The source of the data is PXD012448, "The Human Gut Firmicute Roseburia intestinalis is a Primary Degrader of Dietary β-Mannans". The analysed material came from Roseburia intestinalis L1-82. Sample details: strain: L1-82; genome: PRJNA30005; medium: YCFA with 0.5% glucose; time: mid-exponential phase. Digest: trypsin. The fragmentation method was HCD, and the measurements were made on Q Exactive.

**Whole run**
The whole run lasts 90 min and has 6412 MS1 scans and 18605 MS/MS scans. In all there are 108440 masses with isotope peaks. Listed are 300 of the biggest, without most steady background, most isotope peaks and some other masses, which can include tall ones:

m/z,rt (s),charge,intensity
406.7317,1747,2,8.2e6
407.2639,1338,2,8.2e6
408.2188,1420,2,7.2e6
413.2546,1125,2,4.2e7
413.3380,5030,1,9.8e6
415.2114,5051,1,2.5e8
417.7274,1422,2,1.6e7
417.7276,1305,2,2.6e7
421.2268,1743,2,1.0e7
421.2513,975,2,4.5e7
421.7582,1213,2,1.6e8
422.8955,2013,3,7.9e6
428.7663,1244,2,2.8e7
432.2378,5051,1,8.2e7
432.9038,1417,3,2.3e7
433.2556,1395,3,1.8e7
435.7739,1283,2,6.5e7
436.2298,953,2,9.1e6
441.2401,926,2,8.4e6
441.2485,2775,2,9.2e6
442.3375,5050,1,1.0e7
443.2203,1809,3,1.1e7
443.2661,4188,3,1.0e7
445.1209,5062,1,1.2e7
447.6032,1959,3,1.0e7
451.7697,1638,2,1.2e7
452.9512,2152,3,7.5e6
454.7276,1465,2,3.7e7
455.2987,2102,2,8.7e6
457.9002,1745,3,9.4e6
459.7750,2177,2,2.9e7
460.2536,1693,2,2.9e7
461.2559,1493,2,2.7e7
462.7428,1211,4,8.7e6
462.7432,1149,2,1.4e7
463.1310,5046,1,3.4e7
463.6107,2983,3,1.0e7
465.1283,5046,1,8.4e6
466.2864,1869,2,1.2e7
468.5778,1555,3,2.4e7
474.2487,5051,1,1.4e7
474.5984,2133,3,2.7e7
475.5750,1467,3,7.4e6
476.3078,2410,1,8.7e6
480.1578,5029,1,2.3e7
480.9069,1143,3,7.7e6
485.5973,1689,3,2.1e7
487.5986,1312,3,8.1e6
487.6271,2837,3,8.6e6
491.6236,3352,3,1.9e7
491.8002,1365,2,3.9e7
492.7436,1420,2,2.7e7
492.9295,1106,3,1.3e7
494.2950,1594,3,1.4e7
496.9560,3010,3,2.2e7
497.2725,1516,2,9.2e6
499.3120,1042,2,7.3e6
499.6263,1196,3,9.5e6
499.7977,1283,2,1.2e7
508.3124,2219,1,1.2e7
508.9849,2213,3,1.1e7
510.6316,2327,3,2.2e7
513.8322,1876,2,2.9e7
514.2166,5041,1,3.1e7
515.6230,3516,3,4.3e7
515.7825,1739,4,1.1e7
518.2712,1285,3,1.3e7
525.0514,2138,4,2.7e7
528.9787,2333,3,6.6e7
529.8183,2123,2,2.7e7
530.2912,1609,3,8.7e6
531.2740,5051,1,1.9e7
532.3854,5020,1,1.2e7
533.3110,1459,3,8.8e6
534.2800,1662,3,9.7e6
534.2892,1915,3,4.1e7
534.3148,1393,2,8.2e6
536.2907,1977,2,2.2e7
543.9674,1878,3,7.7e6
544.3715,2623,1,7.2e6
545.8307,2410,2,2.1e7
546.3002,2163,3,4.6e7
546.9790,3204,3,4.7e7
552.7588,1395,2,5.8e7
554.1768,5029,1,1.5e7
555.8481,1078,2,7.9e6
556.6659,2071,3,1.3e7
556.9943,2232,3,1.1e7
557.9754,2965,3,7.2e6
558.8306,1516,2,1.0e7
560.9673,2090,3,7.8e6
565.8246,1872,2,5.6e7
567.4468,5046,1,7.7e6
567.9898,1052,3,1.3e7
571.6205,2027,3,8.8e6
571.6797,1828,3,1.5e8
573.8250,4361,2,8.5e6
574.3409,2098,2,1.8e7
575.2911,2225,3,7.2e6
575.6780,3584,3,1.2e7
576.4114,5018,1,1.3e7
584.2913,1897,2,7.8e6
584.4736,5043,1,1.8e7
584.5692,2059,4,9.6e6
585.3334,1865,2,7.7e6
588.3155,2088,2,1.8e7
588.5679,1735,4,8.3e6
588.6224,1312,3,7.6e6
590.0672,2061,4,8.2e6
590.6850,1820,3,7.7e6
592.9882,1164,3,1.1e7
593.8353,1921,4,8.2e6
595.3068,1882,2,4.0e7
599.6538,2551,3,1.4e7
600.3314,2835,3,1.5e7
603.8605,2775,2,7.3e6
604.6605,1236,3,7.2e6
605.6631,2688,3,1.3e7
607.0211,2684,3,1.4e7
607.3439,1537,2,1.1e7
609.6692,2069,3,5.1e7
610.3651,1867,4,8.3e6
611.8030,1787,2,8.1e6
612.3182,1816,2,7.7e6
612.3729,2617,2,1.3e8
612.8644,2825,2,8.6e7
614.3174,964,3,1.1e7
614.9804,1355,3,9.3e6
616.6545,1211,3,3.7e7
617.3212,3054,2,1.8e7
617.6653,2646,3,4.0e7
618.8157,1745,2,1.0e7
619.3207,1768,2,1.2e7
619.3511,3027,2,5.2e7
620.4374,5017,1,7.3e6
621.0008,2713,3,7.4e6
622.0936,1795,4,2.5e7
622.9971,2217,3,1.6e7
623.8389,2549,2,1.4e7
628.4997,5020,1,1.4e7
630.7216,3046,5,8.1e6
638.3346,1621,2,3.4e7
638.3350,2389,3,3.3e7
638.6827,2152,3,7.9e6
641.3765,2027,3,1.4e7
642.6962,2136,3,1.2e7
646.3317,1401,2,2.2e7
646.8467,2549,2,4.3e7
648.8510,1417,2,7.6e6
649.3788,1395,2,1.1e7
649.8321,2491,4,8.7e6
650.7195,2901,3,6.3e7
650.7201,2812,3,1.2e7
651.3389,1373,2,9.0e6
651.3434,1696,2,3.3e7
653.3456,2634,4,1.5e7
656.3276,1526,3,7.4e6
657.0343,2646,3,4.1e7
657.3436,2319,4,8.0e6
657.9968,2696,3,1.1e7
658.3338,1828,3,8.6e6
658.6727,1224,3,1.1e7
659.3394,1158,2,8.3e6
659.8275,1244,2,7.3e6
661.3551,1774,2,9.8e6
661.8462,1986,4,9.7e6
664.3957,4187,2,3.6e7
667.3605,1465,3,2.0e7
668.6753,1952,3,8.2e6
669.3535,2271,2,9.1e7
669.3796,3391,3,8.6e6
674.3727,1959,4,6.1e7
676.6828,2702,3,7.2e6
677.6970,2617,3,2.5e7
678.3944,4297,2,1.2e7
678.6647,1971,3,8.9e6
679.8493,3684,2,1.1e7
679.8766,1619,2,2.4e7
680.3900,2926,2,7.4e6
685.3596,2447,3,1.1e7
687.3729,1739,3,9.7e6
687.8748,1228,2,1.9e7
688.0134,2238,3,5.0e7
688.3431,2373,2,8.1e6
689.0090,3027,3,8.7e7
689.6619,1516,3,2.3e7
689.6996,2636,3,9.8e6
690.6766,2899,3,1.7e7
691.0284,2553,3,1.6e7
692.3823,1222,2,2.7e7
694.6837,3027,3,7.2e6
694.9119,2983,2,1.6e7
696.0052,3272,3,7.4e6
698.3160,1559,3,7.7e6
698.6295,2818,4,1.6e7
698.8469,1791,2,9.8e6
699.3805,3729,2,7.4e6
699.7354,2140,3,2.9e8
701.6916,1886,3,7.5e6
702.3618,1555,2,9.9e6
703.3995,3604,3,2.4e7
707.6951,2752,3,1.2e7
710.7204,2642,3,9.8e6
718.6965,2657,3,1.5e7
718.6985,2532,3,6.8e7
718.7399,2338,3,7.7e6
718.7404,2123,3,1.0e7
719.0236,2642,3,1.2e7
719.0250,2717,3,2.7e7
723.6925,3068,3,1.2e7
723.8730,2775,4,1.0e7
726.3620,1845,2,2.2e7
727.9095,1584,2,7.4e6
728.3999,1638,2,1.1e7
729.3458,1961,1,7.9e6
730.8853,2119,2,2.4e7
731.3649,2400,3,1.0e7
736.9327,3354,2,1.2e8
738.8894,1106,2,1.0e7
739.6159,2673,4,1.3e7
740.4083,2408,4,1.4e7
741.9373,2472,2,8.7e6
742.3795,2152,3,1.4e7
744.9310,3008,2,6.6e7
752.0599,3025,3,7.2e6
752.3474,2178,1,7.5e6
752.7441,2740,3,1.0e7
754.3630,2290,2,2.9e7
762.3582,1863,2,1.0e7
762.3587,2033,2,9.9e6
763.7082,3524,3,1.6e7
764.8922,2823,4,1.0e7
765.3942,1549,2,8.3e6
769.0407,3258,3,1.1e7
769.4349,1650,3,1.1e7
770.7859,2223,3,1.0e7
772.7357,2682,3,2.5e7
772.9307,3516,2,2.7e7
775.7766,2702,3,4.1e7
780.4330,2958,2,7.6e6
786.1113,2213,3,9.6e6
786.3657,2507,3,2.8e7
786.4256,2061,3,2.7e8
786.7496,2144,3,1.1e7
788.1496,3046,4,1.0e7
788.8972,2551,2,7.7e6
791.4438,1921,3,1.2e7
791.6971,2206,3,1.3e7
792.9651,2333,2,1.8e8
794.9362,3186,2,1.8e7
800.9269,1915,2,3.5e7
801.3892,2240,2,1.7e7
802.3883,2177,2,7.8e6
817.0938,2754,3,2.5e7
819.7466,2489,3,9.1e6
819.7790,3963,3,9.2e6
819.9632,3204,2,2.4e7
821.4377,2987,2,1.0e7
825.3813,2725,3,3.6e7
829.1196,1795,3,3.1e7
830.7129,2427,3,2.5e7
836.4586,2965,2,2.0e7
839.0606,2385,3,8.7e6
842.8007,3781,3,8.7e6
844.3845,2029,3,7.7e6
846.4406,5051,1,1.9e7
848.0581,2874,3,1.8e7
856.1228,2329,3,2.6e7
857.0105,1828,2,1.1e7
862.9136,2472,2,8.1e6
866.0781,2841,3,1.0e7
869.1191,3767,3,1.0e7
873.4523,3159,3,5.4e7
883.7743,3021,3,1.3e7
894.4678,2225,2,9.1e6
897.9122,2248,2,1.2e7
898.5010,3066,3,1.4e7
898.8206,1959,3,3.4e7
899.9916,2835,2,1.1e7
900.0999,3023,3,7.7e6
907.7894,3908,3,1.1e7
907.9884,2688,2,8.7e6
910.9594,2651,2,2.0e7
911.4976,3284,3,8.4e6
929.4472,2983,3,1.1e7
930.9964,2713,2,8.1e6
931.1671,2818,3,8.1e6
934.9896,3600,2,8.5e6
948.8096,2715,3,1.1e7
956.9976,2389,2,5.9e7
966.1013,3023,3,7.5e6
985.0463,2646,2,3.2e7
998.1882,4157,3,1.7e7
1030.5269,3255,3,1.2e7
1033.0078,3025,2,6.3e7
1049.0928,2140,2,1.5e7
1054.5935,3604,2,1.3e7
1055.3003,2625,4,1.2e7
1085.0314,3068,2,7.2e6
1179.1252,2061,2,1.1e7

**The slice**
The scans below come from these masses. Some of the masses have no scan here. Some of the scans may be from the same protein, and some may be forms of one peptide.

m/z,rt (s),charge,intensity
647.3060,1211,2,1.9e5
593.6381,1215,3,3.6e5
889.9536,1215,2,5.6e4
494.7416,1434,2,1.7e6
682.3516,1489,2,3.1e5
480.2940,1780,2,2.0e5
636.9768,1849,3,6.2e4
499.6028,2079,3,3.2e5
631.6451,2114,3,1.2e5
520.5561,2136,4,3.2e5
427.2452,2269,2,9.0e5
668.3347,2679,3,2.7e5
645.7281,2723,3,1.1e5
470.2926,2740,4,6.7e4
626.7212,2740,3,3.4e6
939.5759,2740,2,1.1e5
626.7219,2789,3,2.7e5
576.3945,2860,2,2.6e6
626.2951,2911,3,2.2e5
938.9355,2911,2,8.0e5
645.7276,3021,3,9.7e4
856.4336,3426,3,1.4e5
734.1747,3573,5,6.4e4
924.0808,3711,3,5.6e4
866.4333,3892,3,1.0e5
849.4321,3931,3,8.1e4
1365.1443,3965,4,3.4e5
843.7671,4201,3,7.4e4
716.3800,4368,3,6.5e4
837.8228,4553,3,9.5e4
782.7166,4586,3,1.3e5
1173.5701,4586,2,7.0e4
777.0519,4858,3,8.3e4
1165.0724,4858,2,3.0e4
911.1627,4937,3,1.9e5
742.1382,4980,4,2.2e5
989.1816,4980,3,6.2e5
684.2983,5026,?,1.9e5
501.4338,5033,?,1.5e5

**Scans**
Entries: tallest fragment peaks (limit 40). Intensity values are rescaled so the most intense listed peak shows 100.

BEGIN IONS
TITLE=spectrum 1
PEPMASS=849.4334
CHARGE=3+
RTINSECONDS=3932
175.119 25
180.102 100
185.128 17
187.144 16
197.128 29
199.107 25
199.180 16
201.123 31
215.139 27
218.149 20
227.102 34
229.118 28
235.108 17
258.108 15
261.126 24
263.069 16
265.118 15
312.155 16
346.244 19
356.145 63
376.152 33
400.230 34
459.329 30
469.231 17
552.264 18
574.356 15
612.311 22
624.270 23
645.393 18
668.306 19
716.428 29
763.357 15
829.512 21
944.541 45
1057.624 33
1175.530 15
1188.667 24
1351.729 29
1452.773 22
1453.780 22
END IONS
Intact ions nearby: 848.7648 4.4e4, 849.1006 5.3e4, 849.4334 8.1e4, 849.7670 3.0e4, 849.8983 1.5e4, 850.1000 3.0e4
Assignments:
218.149  y2 +AK
346.244  y3 +K
459.329  y4 +L
574.356  y5 +D
645.393  y6 +A
716.428  y7 +A
829.512  y8 +L
944.541  y9 +D
1057.624  y10 +I
1188.667  y11 +M
1351.729  y12 +Y
1452.773  y13 +T
261.126  b2 +LM(+15.99)
376.152  b3 +D
624.270  b5 +FT
201.123  y2-NH3
197.128  b2-CH4SO
312.155  b3-CH4SO
1175.530  b10-H2O
185.128  LA internal
187.144  IT-CO internal
199.107  TP internal
215.139  IT internal
227.102  PE internal
229.118  ID internal
258.108  AAD internal
263.069  M(+15.99)D internal
265.118  TY internal
356.145  PEE internal
469.231  PEEI internal
1453.780  y13+i
What it could be: {"LM(+15.99)DFTPEEITYMIDLAADLKAK at M+2": "secure"}

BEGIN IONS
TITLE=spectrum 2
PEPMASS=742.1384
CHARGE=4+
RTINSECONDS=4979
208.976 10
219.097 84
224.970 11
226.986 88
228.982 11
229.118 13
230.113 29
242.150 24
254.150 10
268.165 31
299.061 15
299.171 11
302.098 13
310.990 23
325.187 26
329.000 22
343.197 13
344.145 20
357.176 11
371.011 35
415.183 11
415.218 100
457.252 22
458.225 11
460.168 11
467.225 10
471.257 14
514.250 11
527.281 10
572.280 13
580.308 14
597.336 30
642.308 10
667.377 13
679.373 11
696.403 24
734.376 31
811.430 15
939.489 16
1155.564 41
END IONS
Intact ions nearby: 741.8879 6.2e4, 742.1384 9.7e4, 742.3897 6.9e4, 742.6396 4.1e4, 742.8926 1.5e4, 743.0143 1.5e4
Assignments:
219.097  y2 +AE
415.218  y4 +PV
242.150  b3 +ALG
597.336  b6 +QNL
696.403  b7 +V
811.430  b8 +D
939.489  b10 +GA
1155.564  b12 +TD
467.225  b5-NH3
580.308  b6-NH3
679.373  b7-NH3
229.118  DL internal
230.113  TQ internal
268.165  PVA internal
299.171  LGQ internal
302.098  DDA internal
325.187  QPV internal
343.197  ITQ internal
344.145  LDD internal
357.176  DLQ internal
415.183  LDDA internal
458.225  TDLQ internal
What it could be: {"ALGQNLVDGATDLQAVLDDAVAGITQPVAE at M+1": "probable"}

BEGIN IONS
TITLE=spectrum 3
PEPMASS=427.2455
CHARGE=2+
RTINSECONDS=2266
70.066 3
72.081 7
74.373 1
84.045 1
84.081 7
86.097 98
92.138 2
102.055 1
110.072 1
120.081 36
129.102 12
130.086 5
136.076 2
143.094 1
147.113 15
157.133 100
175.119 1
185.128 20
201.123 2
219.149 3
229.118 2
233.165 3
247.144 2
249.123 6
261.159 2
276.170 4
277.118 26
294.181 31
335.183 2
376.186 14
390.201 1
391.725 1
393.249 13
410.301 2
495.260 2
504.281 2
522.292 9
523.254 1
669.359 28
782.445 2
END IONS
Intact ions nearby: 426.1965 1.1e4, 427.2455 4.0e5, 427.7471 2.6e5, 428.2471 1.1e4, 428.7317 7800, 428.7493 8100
Assignments:
147.113  y1 +K
294.181  y2 +F
393.249  y3 +V
522.292  y4 +E
669.359  y5 +F
335.183  y5²⁺
782.445  y6 +L
391.725  y6²⁺
185.128  b2 +AL
129.102  y1-H2O
130.086  y1-NH3
276.170  y2-H2O
504.281  y4-H2O
157.133  a2
201.123  EV-CO internal
219.149  VF-CO internal
229.118  EV internal
233.165  LF-CO internal
247.144  VF internal
249.123  FE-CO internal
261.159  LF internal
277.118  FE internal
376.186  FEV internal
390.201  LFE internal
523.254  FEVF internal
72.081  immonium V
84.045  immonium E-H2O
84.081  immonium K-NH3
86.097  immonium L/I
102.055  immonium E
120.081  immonium F
What it could be: {"ALFEVFK": "secure"}

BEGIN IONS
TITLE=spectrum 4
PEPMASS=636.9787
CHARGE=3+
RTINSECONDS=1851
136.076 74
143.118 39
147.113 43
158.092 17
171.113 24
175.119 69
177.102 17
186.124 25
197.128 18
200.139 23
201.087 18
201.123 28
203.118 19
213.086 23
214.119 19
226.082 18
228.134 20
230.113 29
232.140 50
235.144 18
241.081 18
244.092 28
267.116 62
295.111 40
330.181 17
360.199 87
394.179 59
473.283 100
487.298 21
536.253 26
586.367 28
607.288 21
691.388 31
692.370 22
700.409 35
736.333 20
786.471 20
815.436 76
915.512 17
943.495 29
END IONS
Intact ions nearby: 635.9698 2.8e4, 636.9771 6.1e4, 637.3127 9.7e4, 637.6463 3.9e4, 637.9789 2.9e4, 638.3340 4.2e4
Assignments:
175.119  y1 +R
232.140  y2 +G
360.199  y3 +Q
473.283  y4 +I
586.367  y5 +L
700.409  y6 +N
815.436  y7 +D
943.495  y8 +Q
295.111  b2 +M(+15.99)F
394.179  b3 +V
536.253  b5 +AA
607.288  b6 +A
736.333  b7 +E
158.092  y1-NH3
330.181  b3-CH4SO
267.116  a2
143.118  VA-CO internal
171.113  VA internal
200.139  NL-CO internal
201.087  AE internal
214.119  AAA internal
228.134  NL internal
230.113  TQ internal
244.092  QD internal
What it could be: {"M(+15.99)FVAAAEETQDNLIQGR": "secure"}

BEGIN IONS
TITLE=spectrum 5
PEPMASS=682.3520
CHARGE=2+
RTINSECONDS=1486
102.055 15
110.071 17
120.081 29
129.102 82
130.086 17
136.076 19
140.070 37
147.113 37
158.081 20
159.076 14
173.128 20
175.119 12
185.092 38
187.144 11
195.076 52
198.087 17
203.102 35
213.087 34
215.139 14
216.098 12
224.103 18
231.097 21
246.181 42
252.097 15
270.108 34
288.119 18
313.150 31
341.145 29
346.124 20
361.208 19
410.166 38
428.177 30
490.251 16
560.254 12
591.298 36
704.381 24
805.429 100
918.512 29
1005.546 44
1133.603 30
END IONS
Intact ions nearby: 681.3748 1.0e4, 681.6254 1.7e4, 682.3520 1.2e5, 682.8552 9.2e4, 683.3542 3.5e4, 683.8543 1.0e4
Assignments:
147.113  y1 +K
246.181  y2 +V
361.208  y3 +D
490.251  y4 +E
591.298  y5 +T
704.381  y6 +L
805.429  y7 +T
918.512  y8 +I
1005.546  y9 +S
1133.603  y11 +GA
231.097  b2 +ET
288.119  b3 +G
129.102  y1-H2O
130.086  y1-NH3
213.087  b2-H2O
270.108  b3-H2O
341.145  b4-H2O
428.177  b5-H2O
102.055  a1
203.102  a2
159.076  TG internal
187.144  IT-CO internal
198.087  GAS-H2O internal
215.139  IT internal
216.098  GAS internal
346.124  TED internal
What it could be: {"ETGASITLTEDVK": "secure"}

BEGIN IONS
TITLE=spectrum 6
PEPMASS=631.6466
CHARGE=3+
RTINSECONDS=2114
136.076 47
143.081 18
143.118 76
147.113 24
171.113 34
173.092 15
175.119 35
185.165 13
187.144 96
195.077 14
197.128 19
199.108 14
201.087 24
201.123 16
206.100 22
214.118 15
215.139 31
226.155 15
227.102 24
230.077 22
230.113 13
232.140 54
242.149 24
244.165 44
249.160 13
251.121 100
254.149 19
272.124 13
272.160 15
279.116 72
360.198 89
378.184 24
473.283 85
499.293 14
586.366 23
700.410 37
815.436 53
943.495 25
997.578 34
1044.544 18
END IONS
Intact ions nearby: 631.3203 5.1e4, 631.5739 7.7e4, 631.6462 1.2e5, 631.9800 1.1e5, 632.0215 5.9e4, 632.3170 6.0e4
Relative to scan 4, the neutral mass is about 16.00 Da lighter. Shared peaks include that scan's y1, y2, y3, y4, y5, y6, y7 and y8. Shifted by that mass: that scan's b2 to 279.116, b3 to 378.184.
Assignments:
175.119  y1 +R
232.140  y2 +G
360.198  y3 +Q
473.283  y4 +I
586.366  y5 +L
700.410  y6 +N
815.436  y7 +D
943.495  y8 +Q
1044.544  y9 +T
279.116  b2 +MF
378.184  b3 +V
251.121  a2
143.081  AA internal
143.118  VA-CO internal
171.113  VA internal
173.092  AE-CO internal
201.087  AE internal
214.118  AAA internal
230.077  DN internal
230.113  TQ internal
242.149  IQ internal
272.124  AAE internal
What it could be: {"MFVAAAEETQDNLIQGR": "secure"}

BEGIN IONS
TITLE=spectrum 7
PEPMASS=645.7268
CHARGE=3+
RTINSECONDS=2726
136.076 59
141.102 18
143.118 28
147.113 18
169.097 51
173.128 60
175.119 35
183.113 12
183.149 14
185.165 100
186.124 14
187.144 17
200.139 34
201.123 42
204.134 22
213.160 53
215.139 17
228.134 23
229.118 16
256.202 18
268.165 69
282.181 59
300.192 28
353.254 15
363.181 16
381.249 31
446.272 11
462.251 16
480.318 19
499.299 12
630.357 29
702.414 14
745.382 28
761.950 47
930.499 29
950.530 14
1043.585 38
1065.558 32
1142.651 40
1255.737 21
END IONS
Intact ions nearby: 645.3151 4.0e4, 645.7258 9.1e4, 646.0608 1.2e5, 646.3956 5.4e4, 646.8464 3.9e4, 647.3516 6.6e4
Assignments:
175.119  y1 +R
630.357  y6
745.382  y7 +D
930.499  y8 +K(+57.02)
1043.585  y9 +L
1142.651  y10 +V
1255.737  y11 +I
761.950  y14²⁺ +PAV
213.160  b2 +IV
300.192  b3 +S
282.181  b3-H2O
185.165  a2
141.102  PA-CO internal
169.097  PA internal
173.128  SI-CO internal
183.113  SI-H2O internal
201.123  SI internal
229.118  VE internal
268.165  PAV internal
381.249  IPAV internal
480.318  PAVIV internal
What it could be: {"IVSIPAVIVLK(+57.02)DGVEVAR": "probable"}

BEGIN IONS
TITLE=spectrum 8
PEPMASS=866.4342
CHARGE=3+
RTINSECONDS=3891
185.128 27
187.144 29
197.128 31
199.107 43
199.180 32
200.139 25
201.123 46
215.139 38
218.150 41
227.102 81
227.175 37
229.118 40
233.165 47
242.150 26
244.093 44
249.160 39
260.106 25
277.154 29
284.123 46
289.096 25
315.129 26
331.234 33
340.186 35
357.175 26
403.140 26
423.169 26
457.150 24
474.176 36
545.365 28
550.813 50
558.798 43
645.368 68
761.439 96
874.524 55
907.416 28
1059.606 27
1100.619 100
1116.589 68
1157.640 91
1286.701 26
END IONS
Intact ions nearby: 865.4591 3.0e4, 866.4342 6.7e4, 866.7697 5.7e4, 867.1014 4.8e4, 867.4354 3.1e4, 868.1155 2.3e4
Assignments:
218.150  y2 +AK
331.234  y3 +L
545.365  y5 +TL
761.439  y7 +SE
874.524  y8 +I
1100.619  y10 +PE
550.813  y10²⁺
1157.640  y11 +G
289.096  b3 +AGC(+57.02)
403.140  b4 +N
474.176  b5 +A
200.139  y2-H2O
201.123  y2-NH3
1286.701  y12-H2O
457.150  b5-NH3
185.128  AL internal
187.144  TL-CO internal
197.128  TL-H2O internal
199.107  PE-CO internal
199.180  LL-CO internal
215.139  TL internal
227.102  PE internal
227.175  LL internal
249.160  YL-CO internal
260.106  C(+57.02)V internal
277.154  YL internal
284.123  GPE internal
340.186  PEI internal
423.169  C(+57.02)VY internal
What it could be: {"AGC(+57.02)NALC(+57.02)VYLGNFGPEISETLLAK": "probable"}

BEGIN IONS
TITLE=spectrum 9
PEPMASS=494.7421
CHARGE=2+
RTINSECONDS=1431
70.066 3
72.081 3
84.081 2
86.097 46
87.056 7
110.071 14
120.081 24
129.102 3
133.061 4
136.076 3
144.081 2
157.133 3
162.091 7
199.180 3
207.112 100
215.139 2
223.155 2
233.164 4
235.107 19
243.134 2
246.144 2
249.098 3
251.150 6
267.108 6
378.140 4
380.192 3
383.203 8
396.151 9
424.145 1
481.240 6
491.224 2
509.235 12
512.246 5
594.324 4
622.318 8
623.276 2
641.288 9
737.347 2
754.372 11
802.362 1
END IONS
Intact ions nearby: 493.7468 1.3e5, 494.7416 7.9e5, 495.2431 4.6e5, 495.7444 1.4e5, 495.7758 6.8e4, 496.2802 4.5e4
Assignments:
133.061  y1 +N
246.144  y2 +L
383.203  y3 +H
512.246  y4 +E
641.288  y5 +E
754.372  y6 +I
235.107  b2 +SF
623.276  y5-H2O
737.347  y6-NH3
207.112  a2
215.139  IE-CO internal
223.155  HL-CO internal
243.134  IE internal
249.098  EH-H2O internal
251.150  HL internal
267.108  EH internal
378.140  EEH-H2O internal
380.192  EHL internal
396.151  EEH internal
509.235  IEEH internal
86.097  immonium L/I
87.056  immonium N
110.071  immonium H
120.081  immonium F
What it could be: {"SFIEEHLN": "secure"}

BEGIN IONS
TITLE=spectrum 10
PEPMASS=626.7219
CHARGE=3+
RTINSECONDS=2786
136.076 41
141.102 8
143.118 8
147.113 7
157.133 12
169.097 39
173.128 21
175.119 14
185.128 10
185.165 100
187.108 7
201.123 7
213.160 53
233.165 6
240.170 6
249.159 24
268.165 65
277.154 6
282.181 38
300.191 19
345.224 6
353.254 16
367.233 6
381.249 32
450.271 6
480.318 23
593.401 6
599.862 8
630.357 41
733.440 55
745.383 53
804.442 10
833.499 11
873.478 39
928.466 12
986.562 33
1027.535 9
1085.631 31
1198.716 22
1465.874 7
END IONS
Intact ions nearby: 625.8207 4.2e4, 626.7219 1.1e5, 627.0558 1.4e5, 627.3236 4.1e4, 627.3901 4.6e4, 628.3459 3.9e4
Against scan 7, this peptide measures about 57.01 Da lighter. The peaks in common include scan 7's b2, b3, y1, y6 and y7. Moved by the same mass, divided by the ion's charge: that scan's y8 to 873.478, y9 to 986.562, y10 to 1085.631, y11 to 1198.716, y14²⁺ to 733.440.
Assignments:
175.119  y1 +R
345.224  y3 +VA
630.357  y6 +GVE
745.383  y7 +D
873.478  y8 +K
986.562  y9 +L
1085.631  y10 +V
1198.716  y11 +I
599.862  y11²⁺
1465.874  y14 +PAV
733.440  y14²⁺
833.499  y16²⁺ +SI
213.160  b2 +IV
300.191  b3 +S
282.181  b3-H2O
185.165  a2
141.102  PA-CO internal
169.097  PA internal
173.128  SI-CO internal
187.108  VS internal
201.123  SI internal
268.165  PAV internal
381.249  IPAV internal
480.318  PAVIV internal
593.401  PAVIVL internal
What it could be: {"IVSIPAVIVLKDGVEVAR": "secure"}

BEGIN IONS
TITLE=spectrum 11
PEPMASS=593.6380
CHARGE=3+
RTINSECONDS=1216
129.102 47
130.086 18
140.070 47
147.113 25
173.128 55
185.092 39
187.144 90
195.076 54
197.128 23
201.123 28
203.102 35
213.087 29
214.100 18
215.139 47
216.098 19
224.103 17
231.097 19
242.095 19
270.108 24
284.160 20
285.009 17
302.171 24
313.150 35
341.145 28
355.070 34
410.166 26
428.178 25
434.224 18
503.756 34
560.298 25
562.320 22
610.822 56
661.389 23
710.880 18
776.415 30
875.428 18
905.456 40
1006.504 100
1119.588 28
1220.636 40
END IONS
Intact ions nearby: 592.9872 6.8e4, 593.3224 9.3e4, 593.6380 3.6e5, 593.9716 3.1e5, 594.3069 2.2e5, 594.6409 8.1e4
Compared with scan 5, this peptide measures about 415.20 Da heavier. The peaks in common include that scan's b2 and y1. Shifted by that mass: that scan's y2 to 661.389 (y6 here), y3 to 776.415 (y7 here), y4 to 905.456 (y8 here), y5 to 1006.504 (y9 here), y6 to 1119.588 (y10 here).
Assignments:
147.113  y1 +K
434.224  y4 +EGT
562.320  y5 +K
661.389  y6 +V
776.415  y7 +D
905.456  y8 +E
1006.504  y9 +T
503.756  y9²⁺
1119.588  y10 +L
560.298  y10²⁺
1220.636  y11 +T
610.822  y11²⁺
710.880  y13²⁺ +SI
231.097  b2 +ET
129.102  y1-H2O
130.086  y1-NH3
213.087  b2-H2O
270.108  b3-H2O
341.145  b4-H2O
428.178  b5-H2O
203.102  a2
173.128  SI-CO internal
187.144  IT-CO internal
197.128  IT-H2O internal
201.123  SI internal
215.139  IT internal
216.098  GAS internal
284.160  SIT-H2O internal
302.171  SIT internal
What it could be: {"ETGASITLTEDVKEGTK": "secure"}

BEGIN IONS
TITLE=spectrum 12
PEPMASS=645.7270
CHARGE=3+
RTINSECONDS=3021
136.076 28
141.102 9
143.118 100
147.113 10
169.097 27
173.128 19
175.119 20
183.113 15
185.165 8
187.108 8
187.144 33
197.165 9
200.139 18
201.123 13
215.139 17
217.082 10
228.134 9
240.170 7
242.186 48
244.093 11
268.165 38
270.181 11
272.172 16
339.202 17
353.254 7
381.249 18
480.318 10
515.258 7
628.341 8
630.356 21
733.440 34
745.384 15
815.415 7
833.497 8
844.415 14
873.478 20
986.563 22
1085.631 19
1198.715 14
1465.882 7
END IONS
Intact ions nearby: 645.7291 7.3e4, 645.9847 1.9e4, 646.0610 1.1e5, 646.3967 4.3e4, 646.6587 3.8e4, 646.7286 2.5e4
Same precursor as scan 7, but 5 min later. A modification may sit on another residue here, which would move the fragments between the two sites. Shared peaks include that scan's y1, y6 and y7.
Assignments:
175.119  y1 +R
630.356  y6
745.384  y7 +D
873.478  y8 +K
986.563  y9 +L
1085.631  y10 +V
1198.715  y11 +I
1465.882  y14 +PAV
733.440  y14²⁺
833.497  y16²⁺ +SI
270.181  b2 +(+57.02)-IV
339.202  b3-H2O
143.118  a1
242.186  a2
141.102  PA-CO internal
169.097  PA internal
173.128  SI-CO internal
183.113  SI-H2O internal
187.108  VS internal
201.123  SI internal
268.165  PAV internal
381.249  IPAV internal
480.318  PAVIV internal
What it could be: {"(+57.02)-IVSIPAVIVLKDGVEVAR": "favoured"}

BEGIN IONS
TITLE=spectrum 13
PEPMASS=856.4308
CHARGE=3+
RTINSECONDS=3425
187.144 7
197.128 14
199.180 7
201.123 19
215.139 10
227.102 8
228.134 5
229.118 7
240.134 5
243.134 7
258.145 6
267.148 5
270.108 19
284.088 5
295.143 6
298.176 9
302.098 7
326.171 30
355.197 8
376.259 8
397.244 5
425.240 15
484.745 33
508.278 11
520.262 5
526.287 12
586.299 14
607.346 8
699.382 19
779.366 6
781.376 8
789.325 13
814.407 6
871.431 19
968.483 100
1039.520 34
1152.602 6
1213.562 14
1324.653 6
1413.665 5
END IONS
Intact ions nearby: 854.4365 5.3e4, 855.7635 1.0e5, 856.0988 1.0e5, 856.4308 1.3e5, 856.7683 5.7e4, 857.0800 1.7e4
Assignments:
586.299  y4
699.382  y5 +I
814.407  y6 +D
871.431  y7 +G
968.483  y8 +P
484.745  y8²⁺
1039.520  y9 +A
520.262  y9²⁺
1152.602  y10 +I
1324.653  y12 +GD
201.123  b2 +SL
298.176  b3 +P
397.244  b4 +V
526.287  b5 +E
1413.665  b14
508.278  b5-H2O
607.346  b6-H2O
187.144  TL-CO internal
197.128  PV internal
215.139  TL internal
229.118  VE internal
243.134  LE internal
270.108  PGD internal
284.088  EGD-H2O internal
302.098  EGD internal
326.171  PVE internal
425.240  PVEV internal
What it could be: {"SLPVEVTN(+0.98)GTLEGDIAPGDITFYR at M+2": "probable"}

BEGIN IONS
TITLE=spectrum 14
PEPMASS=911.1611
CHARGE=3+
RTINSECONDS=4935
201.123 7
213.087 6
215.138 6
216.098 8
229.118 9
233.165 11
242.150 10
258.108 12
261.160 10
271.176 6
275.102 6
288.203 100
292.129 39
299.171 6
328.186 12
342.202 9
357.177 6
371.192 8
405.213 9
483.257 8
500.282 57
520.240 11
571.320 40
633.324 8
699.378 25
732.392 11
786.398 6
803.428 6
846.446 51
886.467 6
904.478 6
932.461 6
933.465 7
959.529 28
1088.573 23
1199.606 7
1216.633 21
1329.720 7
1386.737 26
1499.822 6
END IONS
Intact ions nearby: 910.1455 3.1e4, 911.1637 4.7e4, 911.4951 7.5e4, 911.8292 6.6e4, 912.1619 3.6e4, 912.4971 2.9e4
Assignments: nothing assigned
What it could be: unknown

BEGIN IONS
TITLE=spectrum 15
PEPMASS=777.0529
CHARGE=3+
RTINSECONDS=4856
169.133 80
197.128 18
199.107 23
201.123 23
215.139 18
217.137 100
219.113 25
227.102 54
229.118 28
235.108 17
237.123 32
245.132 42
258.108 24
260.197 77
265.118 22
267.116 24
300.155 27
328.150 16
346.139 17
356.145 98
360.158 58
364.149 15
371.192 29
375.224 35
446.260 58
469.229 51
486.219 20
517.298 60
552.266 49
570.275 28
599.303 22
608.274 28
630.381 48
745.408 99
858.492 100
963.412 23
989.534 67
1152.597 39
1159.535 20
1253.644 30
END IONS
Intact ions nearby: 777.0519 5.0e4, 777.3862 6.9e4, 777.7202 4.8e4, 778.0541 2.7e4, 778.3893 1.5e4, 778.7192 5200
Assignments:
260.197  y2 +LK
375.224  y3 +D
446.260  y4 +A
517.298  y5 +A
630.381  y6 +L
745.408  y7 +D
858.492  y8 +I
989.534  y9 +M
1152.597  y10 +Y
1253.644  y11 +T
245.132  b2 +LM
360.158  b3 +D
608.274  b5 +FT
963.412  b8 +PEE
1159.535  b10-H2O
217.137  a2
197.128  IT-H2O internal
199.107  TP internal
201.123  ID-CO internal
215.139  IT internal
227.102  PE internal
229.118  ID internal
237.123  TY-CO internal
258.108  AAD internal
265.118  TY internal
300.155  DLA internal
328.150  TPE internal
346.139  DFT-H2O internal
356.145  PEE internal
364.149  DFT internal
371.192  DLAA internal
469.229  PEEI internal
570.275  PEEIT internal
What it could be: {"LMDFTPEEITYMIDLAADLK": "secure"}

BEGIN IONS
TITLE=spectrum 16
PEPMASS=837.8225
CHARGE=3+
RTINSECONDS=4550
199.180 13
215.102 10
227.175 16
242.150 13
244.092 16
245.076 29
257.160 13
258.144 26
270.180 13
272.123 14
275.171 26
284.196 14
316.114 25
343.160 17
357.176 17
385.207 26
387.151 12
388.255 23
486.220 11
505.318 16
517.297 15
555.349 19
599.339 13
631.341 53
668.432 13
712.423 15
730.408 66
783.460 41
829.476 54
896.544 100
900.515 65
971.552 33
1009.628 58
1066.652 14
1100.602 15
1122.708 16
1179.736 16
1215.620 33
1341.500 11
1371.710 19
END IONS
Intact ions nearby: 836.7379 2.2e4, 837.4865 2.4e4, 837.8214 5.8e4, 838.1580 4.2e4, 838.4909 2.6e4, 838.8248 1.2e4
Assignments: nothing assigned
What it could be: no reliable match

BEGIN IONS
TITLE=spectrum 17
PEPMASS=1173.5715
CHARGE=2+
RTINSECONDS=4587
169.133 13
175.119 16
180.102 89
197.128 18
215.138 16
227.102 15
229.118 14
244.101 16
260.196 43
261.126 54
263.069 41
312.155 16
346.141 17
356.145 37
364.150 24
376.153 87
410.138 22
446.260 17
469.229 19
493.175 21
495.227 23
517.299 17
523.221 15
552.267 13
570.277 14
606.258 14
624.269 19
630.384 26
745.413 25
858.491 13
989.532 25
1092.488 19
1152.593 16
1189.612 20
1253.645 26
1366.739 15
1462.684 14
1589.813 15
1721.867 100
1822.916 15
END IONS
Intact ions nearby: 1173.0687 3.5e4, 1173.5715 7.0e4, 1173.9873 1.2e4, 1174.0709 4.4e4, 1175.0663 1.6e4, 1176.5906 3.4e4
Assignments:
260.196  y2 +LK
446.260  y4 +AD
517.299  y5 +A
630.384  y6 +L
745.413  y7 +D
858.491  y8 +I
989.532  y9 +M
1152.593  y10 +Y
1253.645  y11 +T
1366.739  y12 +I
1721.867  y15 +PEE
1822.916  y16 +T
261.126  b2 +LM(+15.99)
376.153  b3 +D
523.221  b4 +F
624.269  b5 +T
1092.488  b9
197.128  b2-CH4SO
312.155  b3-CH4SO
606.258  b5-H2O
495.227  a4
215.138  IT internal
227.102  PE internal
229.118  ID internal
263.069  M(+15.99)D internal
346.141  DFT-H2O internal
356.145  PEE internal
364.150  DFT internal
410.138  M(+15.99)DF internal
469.229  PEEI internal
570.277  PEEIT internal
What it could be: {"LM(+15.99)DFTPEEITYMIDLAADLK at M+1": "secure"}

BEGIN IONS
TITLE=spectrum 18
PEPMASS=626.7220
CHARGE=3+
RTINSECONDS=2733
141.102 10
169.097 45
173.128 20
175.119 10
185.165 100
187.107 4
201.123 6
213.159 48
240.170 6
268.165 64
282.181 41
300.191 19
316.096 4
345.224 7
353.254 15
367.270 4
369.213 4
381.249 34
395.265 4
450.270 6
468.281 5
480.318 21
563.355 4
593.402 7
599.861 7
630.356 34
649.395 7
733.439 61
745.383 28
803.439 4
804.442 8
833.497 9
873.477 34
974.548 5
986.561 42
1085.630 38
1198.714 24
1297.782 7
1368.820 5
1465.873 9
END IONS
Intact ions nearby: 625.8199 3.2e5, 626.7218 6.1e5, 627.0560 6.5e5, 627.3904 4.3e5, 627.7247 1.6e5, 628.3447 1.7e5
Same precursor as scan 10. Shared peaks include scan 10's y8, y9, y10, y11, y11²⁺, y14, y14²⁺ and y16²⁺.
Assignments:
175.119  y1 +R
345.224  y3 +VA
630.356  y6 +GVE
745.383  y7 +D
873.477  y8 +K
986.561  y9 +L
1085.630  y10 +V
1198.714  y11 +I
599.861  y11²⁺
1297.782  y12 +V
649.395  y12²⁺
1368.820  y13 +A
1465.873  y14 +P
733.439  y14²⁺
833.497  y16²⁺ +SI
213.159  b2 +IV
300.191  b3 +S
282.181  b3-H2O
395.265  b4-H2O
563.355  b6-H2O
185.165  a2
141.102  PA-CO internal
169.097  PA internal
173.128  SI-CO internal
187.107  VS internal
201.123  SI internal
268.165  PAV internal
369.213  SIPA internal
381.249  IPAV internal
480.318  PAVIV internal
593.402  PAVIVL internal
What it could be: {"IVSIPAVIVLKDGVEVAR": "secure"}

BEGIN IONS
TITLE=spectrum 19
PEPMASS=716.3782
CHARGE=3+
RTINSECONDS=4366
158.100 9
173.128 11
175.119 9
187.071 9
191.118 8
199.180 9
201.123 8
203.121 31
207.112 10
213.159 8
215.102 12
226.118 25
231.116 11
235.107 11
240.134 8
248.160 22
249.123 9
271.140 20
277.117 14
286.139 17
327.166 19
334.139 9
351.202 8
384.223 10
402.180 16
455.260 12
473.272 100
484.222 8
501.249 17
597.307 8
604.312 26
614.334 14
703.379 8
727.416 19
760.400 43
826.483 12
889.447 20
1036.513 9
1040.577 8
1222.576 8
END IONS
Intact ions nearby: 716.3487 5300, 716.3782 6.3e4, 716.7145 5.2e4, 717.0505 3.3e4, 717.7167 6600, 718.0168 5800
Assignments:
248.160  y2 +TK
473.272  y4 +PQ
604.312  y5 +M
703.379  y6 +V
760.400  y7 +G
889.447  y8 +E
1036.513  y9 +F
1222.576  y11 +DA
231.116  b2 +MV
402.180  b4 +NG
501.249  b5 +V
614.334  b6 +I
727.416  b7 +L
826.483  b8 +V
1040.577  b10 +VD
455.260  y4-H2O
484.222  b5-NH3
597.307  b6-NH3
203.121  a2
187.071  DA internal
213.159  VI internal
215.102  VD internal
226.118  PQ internal
249.123  FE-CO internal
271.140  VNG internal
277.117  FE internal
286.139  VDA internal
327.166  PQT internal
334.139  DAF internal
384.223  NGVI internal
What it could be: {"MVNGVILVVDAFEGVMPQTK": "secure"}

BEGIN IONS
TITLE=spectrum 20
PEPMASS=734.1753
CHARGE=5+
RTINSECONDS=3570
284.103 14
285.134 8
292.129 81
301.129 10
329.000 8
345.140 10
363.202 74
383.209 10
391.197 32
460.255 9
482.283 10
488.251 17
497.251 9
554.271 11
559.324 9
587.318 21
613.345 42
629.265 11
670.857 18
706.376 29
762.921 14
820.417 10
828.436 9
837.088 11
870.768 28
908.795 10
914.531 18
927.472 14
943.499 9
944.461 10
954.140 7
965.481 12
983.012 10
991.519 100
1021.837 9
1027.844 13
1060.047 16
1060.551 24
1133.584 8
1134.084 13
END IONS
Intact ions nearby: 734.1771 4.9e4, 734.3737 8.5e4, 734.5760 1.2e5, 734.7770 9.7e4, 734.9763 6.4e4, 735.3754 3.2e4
Assignments:
482.283  y4
613.345  y10²⁺
670.857  y11²⁺ +D
706.376  y12²⁺ +A
762.921  y13²⁺ +L
828.436  y14²⁺ +M
991.519  y17²⁺ +PTQ
1060.047  y18²⁺ +H
1133.584  y19²⁺ +F
837.088  y21³⁺ +NE
870.768  y22³⁺ +T
927.472  y24³⁺ +GL
965.481  y25³⁺ +N
292.129  b3 +YAG
391.197  b4 +V
488.251  b5 +P
587.318  b6 +V
944.461  b9 +WNG
983.012  y17-NH3²⁺
363.202  a4
460.255  a5
559.324  a6
285.134  FH internal
301.129  WN internal
345.140  TNE internal
383.209  PVW internal
497.251  PVWN internal
554.271  PVWNG internal
1060.551  y18²⁺+i
1134.084  y19²⁺+i
What it could be: {"YAGVPVWNGLTNEFHPTQMLADMLTIREHLGR": "secure"}

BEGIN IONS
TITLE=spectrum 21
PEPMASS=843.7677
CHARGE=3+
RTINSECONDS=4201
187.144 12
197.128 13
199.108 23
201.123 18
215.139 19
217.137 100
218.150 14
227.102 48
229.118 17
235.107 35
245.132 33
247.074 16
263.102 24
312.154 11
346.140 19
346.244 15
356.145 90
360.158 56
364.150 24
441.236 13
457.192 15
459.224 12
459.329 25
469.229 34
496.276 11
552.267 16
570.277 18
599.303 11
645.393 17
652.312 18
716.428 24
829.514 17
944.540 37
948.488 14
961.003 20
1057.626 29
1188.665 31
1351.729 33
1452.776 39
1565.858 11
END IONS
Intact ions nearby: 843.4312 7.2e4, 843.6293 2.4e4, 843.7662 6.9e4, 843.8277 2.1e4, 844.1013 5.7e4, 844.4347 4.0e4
Assignments:
218.150  y2 +AK
346.244  y3 +K
459.329  y4 +L
645.393  y6 +AD
716.428  y7 +A
829.514  y8 +L
944.540  y9 +D
1057.626  y10 +I
1188.665  y11 +M
1351.729  y12 +Y
1452.776  y13 +T
1565.858  y14 +I
961.003  y17²⁺ +PEE
245.132  b2 +LM
360.158  b3 +D
201.123  y2-NH3
217.137  a2
187.144  IT-CO internal
197.128  IT-H2O internal
199.108  TP internal
215.139  IT internal
227.102  PE internal
229.118  ID internal
235.107  DF-CO internal
247.074  MD internal
263.102  DF internal
346.140  DFT-H2O internal
356.145  PEE internal
364.150  DFT internal
457.192  TPEE internal
469.229  PEEI internal
570.277  PEEIT internal
What it could be: {"LMDFTPEEITYMIDLAADLKAK at M+1": "secure"}

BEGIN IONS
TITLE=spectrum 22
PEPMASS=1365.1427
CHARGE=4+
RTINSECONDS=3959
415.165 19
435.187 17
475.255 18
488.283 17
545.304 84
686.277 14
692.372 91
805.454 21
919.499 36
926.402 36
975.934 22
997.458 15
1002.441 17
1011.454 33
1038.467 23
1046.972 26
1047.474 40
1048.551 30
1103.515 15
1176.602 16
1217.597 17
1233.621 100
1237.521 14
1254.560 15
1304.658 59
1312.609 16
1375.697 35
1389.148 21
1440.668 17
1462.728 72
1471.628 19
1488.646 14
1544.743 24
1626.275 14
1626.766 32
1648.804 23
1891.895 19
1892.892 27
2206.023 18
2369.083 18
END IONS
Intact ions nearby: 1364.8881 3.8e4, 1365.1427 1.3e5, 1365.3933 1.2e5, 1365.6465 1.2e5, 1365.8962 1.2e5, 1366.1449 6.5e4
Assignments: nothing assigned
What it could be: no peptide assigned

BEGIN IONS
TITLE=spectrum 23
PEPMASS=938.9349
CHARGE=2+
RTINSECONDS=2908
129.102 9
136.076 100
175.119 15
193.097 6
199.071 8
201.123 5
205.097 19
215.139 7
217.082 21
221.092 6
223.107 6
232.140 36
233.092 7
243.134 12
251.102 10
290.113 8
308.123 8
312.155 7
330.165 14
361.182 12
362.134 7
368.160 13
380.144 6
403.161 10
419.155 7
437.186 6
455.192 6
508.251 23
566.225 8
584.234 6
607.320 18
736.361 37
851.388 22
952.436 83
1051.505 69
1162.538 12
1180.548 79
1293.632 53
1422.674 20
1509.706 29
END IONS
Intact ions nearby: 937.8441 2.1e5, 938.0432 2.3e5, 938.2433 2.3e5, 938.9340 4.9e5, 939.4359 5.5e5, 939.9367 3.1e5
Assignments:
175.119  y1 +R
232.140  y2 +G
361.182  y3 +E
508.251  y4 +F
607.320  y5 +V
736.361  y6 +E
851.388  y7 +D
952.436  y8 +T
1051.505  y9 +V
1180.548  y10 +E
1293.632  y11 +L
1422.674  y12 +E
1509.706  y13 +S
205.097  b2 +FG
368.160  b3 +Y
455.192  b4 +S
584.234  b5 +E
1162.538  y10-H2O
437.186  b4-H2O
566.225  b5-H2O
193.097  GY-CO internal
199.071  SE-H2O internal
201.123  VT internal
215.139  EL-CO internal
217.082  SE internal
221.092  GY internal
223.107  YS-CO internal
233.092  YS-H2O internal
243.134  EL internal
251.102  YS internal
290.113  GYS-H2O internal
308.123  GYS internal
312.155  SEL-H2O internal
330.165  SEL internal
362.134  YSE-H2O internal
380.144  YSE internal
136.076  immonium Y
What it could be: {"FGYSELEVTDEVFEGR": "secure"}

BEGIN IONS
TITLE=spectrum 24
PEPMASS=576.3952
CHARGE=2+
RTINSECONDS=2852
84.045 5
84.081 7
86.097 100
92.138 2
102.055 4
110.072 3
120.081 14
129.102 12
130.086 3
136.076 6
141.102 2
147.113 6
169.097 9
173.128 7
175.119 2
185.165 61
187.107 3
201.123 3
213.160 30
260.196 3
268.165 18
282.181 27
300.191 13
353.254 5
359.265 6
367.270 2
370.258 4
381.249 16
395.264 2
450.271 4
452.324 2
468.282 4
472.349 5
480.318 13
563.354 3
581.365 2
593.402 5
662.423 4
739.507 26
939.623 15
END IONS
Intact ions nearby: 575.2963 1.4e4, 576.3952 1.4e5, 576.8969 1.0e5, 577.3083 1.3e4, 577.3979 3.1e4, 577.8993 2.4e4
Relative to scan 10, the neutral mass is about 726.37 Da lighter. Shared peaks include that scan's b2 and b3. Moved by the same mass: scan 10's y8 to 147.113 (y1 here), y9 to 260.196 (y2 here), y10 to 359.265 (y3 here), y11 to 472.349 (y4 here), y14 to 739.507 (y7 here).
Assignments:
147.113  y1 +K
260.196  y2 +L
359.265  y3 +V
472.349  y4 +I
739.507  y7 +PAV
370.258  y7²⁺
939.623  y9 +SI
213.160  b2 +IV
300.191  b3 +S
581.365  b6 +IPA
129.102  y1-H2O
130.086  y1-NH3
282.181  b3-H2O
395.264  b4-H2O
563.354  b6-H2O
662.423  b7-H2O
185.165  a2
141.102  PA-CO internal
169.097  PA internal
173.128  SI-CO internal
187.107  VS internal
201.123  SI internal
268.165  PAV internal
381.249  IPAV internal
480.318  PAVIV internal
593.402  PAVIVL internal
84.081  immonium K-NH3
86.097  immonium L/I
What it could be: {"IVSIPAVIVLK": "secure"}

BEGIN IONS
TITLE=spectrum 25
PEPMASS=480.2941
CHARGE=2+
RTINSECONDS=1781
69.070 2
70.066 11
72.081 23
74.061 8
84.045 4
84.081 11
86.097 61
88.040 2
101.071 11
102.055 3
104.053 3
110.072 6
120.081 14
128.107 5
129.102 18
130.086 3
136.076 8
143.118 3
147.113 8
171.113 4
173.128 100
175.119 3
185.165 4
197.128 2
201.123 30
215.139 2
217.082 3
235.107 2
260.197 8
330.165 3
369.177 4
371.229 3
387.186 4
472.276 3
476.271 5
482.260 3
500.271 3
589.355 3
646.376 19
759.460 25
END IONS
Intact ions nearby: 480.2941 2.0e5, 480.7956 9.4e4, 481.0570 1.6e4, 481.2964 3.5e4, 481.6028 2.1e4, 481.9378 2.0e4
Assignments:
147.113  y1 +K
260.197  y2 +L
476.271  y4 +SE
589.355  y5 +L
646.376  y6 +G
759.460  y7 +I
201.123  b2 +TV
371.229  b4 +IG
129.102  y1-H2O
130.086  y1-NH3
74.061  a1
173.128  a2
143.118  IG-CO internal
171.113  IG internal
217.082  SE internal
330.165  LSE internal
387.186  GLSE internal
72.081  immonium V
84.045  immonium E-H2O
84.081  immonium K-NH3
86.097  immonium L/I
102.055  immonium E
What it could be: {"TVIGLSELK": "secure"}

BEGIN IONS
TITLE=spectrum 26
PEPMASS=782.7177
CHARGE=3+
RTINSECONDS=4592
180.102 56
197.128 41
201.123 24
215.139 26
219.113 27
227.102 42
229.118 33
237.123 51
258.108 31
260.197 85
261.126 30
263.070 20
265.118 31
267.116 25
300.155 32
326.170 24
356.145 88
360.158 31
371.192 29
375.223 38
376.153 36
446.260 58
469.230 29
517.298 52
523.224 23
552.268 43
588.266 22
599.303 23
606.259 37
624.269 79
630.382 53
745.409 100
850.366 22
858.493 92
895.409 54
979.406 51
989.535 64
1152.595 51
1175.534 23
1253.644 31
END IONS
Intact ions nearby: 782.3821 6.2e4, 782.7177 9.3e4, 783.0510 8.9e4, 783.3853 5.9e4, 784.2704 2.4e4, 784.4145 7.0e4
Assignments:
260.197  y2 +LK
375.223  y3 +D
446.260  y4 +A
517.298  y5 +A
630.382  y6 +L
745.409  y7 +D
858.493  y8 +I
989.535  y9 +M
1152.595  y10 +Y
1253.644  y11 +T
261.126  b2 +LM(+15.99)
376.153  b3 +D
523.224  b4 +F
624.269  b5 +T
850.366  b7 +PE
979.406  b8 +E
197.128  b2-CH4SO
606.259  b5-H2O
1175.534  b10-H2O
201.123  ID-CO internal
215.139  IT internal
227.102  PE internal
229.118  ID internal
237.123  TY-CO internal
258.108  AAD internal
263.070  M(+15.99)D internal
265.118  TY internal
300.155  DLA internal
356.145  PEE internal
360.158  MID internal
371.192  DLAA internal
469.230  PEEI internal
What it could be: {"LM(+15.99)DFTPEEITYMIDLAADLK at M+1": "secure"}

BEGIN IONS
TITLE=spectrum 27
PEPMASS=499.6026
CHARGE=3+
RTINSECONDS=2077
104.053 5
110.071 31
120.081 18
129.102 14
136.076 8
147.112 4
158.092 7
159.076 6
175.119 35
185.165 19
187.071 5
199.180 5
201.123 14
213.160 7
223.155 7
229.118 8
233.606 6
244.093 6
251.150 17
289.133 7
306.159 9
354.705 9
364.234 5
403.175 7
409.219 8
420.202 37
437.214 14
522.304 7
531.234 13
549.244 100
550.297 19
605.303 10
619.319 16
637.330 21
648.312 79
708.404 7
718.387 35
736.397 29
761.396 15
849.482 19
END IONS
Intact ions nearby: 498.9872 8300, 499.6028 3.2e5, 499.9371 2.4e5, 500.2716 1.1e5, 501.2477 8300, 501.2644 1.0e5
Assignments:
175.119  y1 +R
306.159  y2 +M
420.202  y3 +N
549.244  y4 +E
648.312  y5 +V
761.396  y6 +L
187.071  b2 +GE
437.214  b4 +LH
550.297  b5 +L
637.330  b6 +S
736.397  b7 +V
849.482  b8 +L
158.092  y1-NH3
289.133  y2-NH3
403.175  y3-NH3
531.234  y4-H2O
619.319  b6-H2O
718.387  b7-H2O
159.076  a2
409.219  a4
522.304  a5
708.404  a7
185.165  VL-CO internal
201.123  LS internal
213.160  VL internal
223.155  LH-CO internal
229.118  VE internal
244.093  EN internal
251.150  LH internal
364.234  LHL internal
104.053  immonium M
110.071  immonium H
What it could be: {"GELHLSVLVENMR": "secure"}

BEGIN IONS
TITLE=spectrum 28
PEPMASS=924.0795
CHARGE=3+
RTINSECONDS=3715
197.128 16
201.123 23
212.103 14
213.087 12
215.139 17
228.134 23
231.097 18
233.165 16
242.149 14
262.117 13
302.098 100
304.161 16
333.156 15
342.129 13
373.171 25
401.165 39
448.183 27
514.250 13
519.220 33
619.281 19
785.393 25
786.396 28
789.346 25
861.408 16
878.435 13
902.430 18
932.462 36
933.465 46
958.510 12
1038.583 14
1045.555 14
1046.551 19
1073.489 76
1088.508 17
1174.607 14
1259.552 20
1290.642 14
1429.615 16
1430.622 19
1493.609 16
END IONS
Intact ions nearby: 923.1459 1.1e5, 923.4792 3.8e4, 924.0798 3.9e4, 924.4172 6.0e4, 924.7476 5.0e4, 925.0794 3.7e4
Assignments:
304.161  y2 +ER
619.281  y4 +WE
861.408  y6 +EI
1073.489  y8 +PD
1259.552  y10 +GE
1493.609  y12 +SM(+15.99)
302.098  b3 +DAD
401.165  b4 +V
514.250  b5 +I
1429.615  y12-CH4SO
373.171  a4
342.129  EPD internal
1430.622  y12-CH4SO+i
What it could be: {"DADVIYTDVWVSM(+15.99)GEPDEIWEER": "probable"}

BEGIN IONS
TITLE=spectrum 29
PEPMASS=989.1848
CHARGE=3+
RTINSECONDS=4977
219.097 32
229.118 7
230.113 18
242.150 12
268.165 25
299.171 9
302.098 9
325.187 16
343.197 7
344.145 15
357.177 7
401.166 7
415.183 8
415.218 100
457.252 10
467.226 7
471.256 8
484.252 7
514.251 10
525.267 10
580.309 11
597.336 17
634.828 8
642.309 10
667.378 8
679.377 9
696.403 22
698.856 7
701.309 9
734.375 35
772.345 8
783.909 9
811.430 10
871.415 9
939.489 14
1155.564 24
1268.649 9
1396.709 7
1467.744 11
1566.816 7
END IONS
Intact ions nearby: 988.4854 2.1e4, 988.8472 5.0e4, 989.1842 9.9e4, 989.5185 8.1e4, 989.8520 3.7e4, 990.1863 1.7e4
Assignments:
219.097  y2 +AE
415.218  y4 +PV
242.150  b3 +ALG
484.252  b5 +QN
597.336  b6 +L
696.403  b7 +V
811.430  b8 +D
939.489  b10 +GA
1155.564  b12 +TD
1268.649  b13 +L
1396.709  b14 +Q
1467.744  b15 +A
1566.816  b16 +V
525.267  y5-H2O
467.226  b5-NH3
580.309  b6-NH3
679.377  b7-NH3
229.118  DL internal
230.113  TQ internal
268.165  PVA internal
299.171  LGQ internal
302.098  DDA internal
325.187  QPV internal
343.197  ITQ internal
344.145  LDD internal
357.177  DLQ internal
401.166  DDAV internal
415.183  LDDA internal
What it could be: {"ALGQNLVDGATDLQAVLDDAVAGITQPVAE at M+1": "probable"}

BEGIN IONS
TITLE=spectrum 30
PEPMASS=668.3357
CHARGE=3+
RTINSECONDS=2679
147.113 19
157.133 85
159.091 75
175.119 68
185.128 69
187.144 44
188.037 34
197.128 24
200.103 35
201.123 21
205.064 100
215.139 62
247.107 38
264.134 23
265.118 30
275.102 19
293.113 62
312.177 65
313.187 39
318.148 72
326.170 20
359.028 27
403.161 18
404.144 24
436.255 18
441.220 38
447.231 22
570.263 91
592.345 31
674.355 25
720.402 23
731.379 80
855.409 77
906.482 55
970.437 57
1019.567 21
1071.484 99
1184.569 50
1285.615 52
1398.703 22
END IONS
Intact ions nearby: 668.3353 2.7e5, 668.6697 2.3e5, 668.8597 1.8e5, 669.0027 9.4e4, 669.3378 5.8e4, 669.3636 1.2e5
Assignments:
175.119  y1 +R
312.177  y2 +H
441.220  y3 +E
570.263  y4 +E
855.409  y6 +WV
970.437  y7 +D
1071.484  y8 +T
1184.569  y9 +L
1285.615  y10 +T
1398.703  y11 +L
185.128  b2 +LA
313.187  b3 +Q
157.133  a2
187.144  LT-CO internal
197.128  LT-H2O internal
200.103  AQ internal
215.139  LT internal
265.118  YE-CO internal
275.102  YE-H2O internal
293.113  YE internal
403.161  TDW internal
159.091  immonium W
What it could be: {"LAQYELTLTDWVEEHR": "secure"}
Likely co-fragmented peptide: GM(+15.99)LLWQGVAAFK [z=2] - y1 147.113, b2 205.064, b3 318.148, y4 436.255, y6 592.345, y7 720.402, y8 906.482, y9 1019.567

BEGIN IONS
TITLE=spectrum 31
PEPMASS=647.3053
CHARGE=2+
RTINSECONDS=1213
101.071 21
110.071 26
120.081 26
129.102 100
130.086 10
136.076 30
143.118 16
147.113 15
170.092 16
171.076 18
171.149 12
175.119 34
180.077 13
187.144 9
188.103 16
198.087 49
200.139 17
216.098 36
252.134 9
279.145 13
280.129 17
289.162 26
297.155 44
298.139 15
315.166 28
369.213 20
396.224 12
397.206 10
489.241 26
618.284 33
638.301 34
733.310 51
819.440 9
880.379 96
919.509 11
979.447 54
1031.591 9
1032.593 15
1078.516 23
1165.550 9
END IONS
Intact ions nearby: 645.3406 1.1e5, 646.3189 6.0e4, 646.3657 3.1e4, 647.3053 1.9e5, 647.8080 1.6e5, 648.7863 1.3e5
Assignments:
175.119  y1 +R
289.162  y2 +N
489.241  y4 +AE
618.284  y5 +E
733.310  y6 +D
880.379  y7 +F
979.447  y8 +V
1078.516  y9 +V
1165.550  y10 +S
216.098  b2 +QS
315.166  b3 +V
198.087  b2-H2O
297.155  b3-H2O
298.139  b3-NH3
396.224  b4-H2O
397.206  b4-NH3
101.071  a1
188.103  a2
638.301  p-H2O²⁺
120.081  immonium F
What it could be: {"QSVVFDEAENR": "secure"}

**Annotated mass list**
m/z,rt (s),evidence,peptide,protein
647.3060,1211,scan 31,QSVVFDEAENR,argF
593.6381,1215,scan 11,ETGASITLTEDVKEGTK,argF
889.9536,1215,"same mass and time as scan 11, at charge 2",ETGASITLTEDVKEGTK,argF
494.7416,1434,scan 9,SFIEEHLN,Thioredoxin (A0A173V960)
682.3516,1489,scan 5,ETGASITLTEDVK,argF
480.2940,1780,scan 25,TVIGLSELK,L-fucose isomerase C-terminal domain-containing protein (C7GDQ7)
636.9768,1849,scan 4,M(+15.99)FVAAAEETQDNLIQGR,L-fucose isomerase C-terminal domain-containing protein (C7GDQ7)
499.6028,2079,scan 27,GELHLSVLVENMR,typA
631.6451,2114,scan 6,MFVAAAEETQDNLIQGR,L-fucose isomerase C-terminal domain-containing protein (C7GDQ7)
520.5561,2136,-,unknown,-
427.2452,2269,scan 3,ALFEVFK,L-fucose isomerase C-terminal domain-containing protein (C7GDQ7)
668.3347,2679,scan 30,LAQYELTLTDWVEEHR,L-fucose isomerase C-terminal domain-containing protein (C7GDQ7)
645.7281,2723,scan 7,IVSIPAVIVLK(+57.02)DGVEVAR,Thioredoxin (A0A173V960)
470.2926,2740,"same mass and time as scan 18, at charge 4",IVSIPAVIVLKDGVEVAR,Thioredoxin (A0A173V960)
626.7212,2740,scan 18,IVSIPAVIVLKDGVEVAR,Thioredoxin (A0A173V960)
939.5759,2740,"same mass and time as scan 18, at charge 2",IVSIPAVIVLKDGVEVAR,Thioredoxin (A0A173V960)
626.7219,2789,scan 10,IVSIPAVIVLKDGVEVAR,Thioredoxin (A0A173V960)
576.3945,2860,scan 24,IVSIPAVIVLK,Thioredoxin (A0A173V960)
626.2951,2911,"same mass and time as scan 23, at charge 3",FGYSELEVTDEVFEGR,argF
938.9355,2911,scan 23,FGYSELEVTDEVFEGR,argF
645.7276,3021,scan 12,(+57.02)-IVSIPAVIVLKDGVEVAR (uncertain),"Thioredoxin (A0A173V960), if the peptide is right"
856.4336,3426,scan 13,SLPVEVTN(+0.98)GTLEGDIAPGDITFYR at M+2,L-fucose isomerase C-terminal domain-containing protein (C7GDQ7)
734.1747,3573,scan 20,YAGVPVWNGLTNEFHPTQMLADMLTIREHLGR,argF
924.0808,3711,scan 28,DADVIYTDVWVSM(+15.99)GEPDEIWEER,argF
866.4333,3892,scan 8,AGC(+57.02)NALC(+57.02)VYLGNFGPEISETLLAK,L-fucose isomerase C-terminal domain-containing protein (C7GDQ7)
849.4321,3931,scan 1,LM(+15.99)DFTPEEITYMIDLAADLKAK at M+2,argF
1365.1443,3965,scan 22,unknown,-
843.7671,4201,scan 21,LMDFTPEEITYMIDLAADLKAK at M+1,argF
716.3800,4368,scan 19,MVNGVILVVDAFEGVMPQTK,typA
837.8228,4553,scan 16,unknown,-
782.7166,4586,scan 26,LM(+15.99)DFTPEEITYMIDLAADLK at M+1,argF
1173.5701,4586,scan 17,LM(+15.99)DFTPEEITYMIDLAADLK at M+1,argF
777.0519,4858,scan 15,LMDFTPEEITYMIDLAADLK,argF
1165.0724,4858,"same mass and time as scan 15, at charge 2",LMDFTPEEITYMIDLAADLK,argF
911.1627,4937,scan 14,unknown,-
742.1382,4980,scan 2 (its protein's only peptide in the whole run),ALGQNLVDGATDLQAVLDDAVAGITQPVAE at M+1,"ABC transporter, solute-binding protein (C7GE38) (rests on one peptide)"
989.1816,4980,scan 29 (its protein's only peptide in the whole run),ALGQNLVDGATDLQAVLDDAVAGITQPVAE at M+1,"ABC transporter, solute-binding protein (C7GE38) (rests on one peptide)"
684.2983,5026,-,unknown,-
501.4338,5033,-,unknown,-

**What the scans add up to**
- Scans 1, 5, 11, 15, 17, 20, 21, 23, 26, 28 and 31: 8 peptides of Ornithine carbamoyltransferase (argF, C7G5Q1). These scans cover residues 51-72, 159-190, 245-284 and 329-355 of its 369 residues.
- Scans 3, 4, 6, 8, 13, 25 and 30: 6 peptides of L-fucose isomerase C-terminal domain-containing protein (RIL182_01265, C7GDQ7). These scans cover residues 68-91, 98-114, 161-169, 242-257, 375-398 and 462-468 of its 494 residues.
- Scans 7, 9, 10, 18 and 24: 3 peptides of Thioredoxin (trxA_2, A0A173V960). These scans cover residues 67-84 and 96-103 of its 103 residues. Scan 12 may belong here too.
- Scans 19 and 27: 2 peptides of Large ribosomal subunit assembly factor BipA (typA, C7GAI9). These scans cover residues 155-174 and 431-443 of its 673 residues.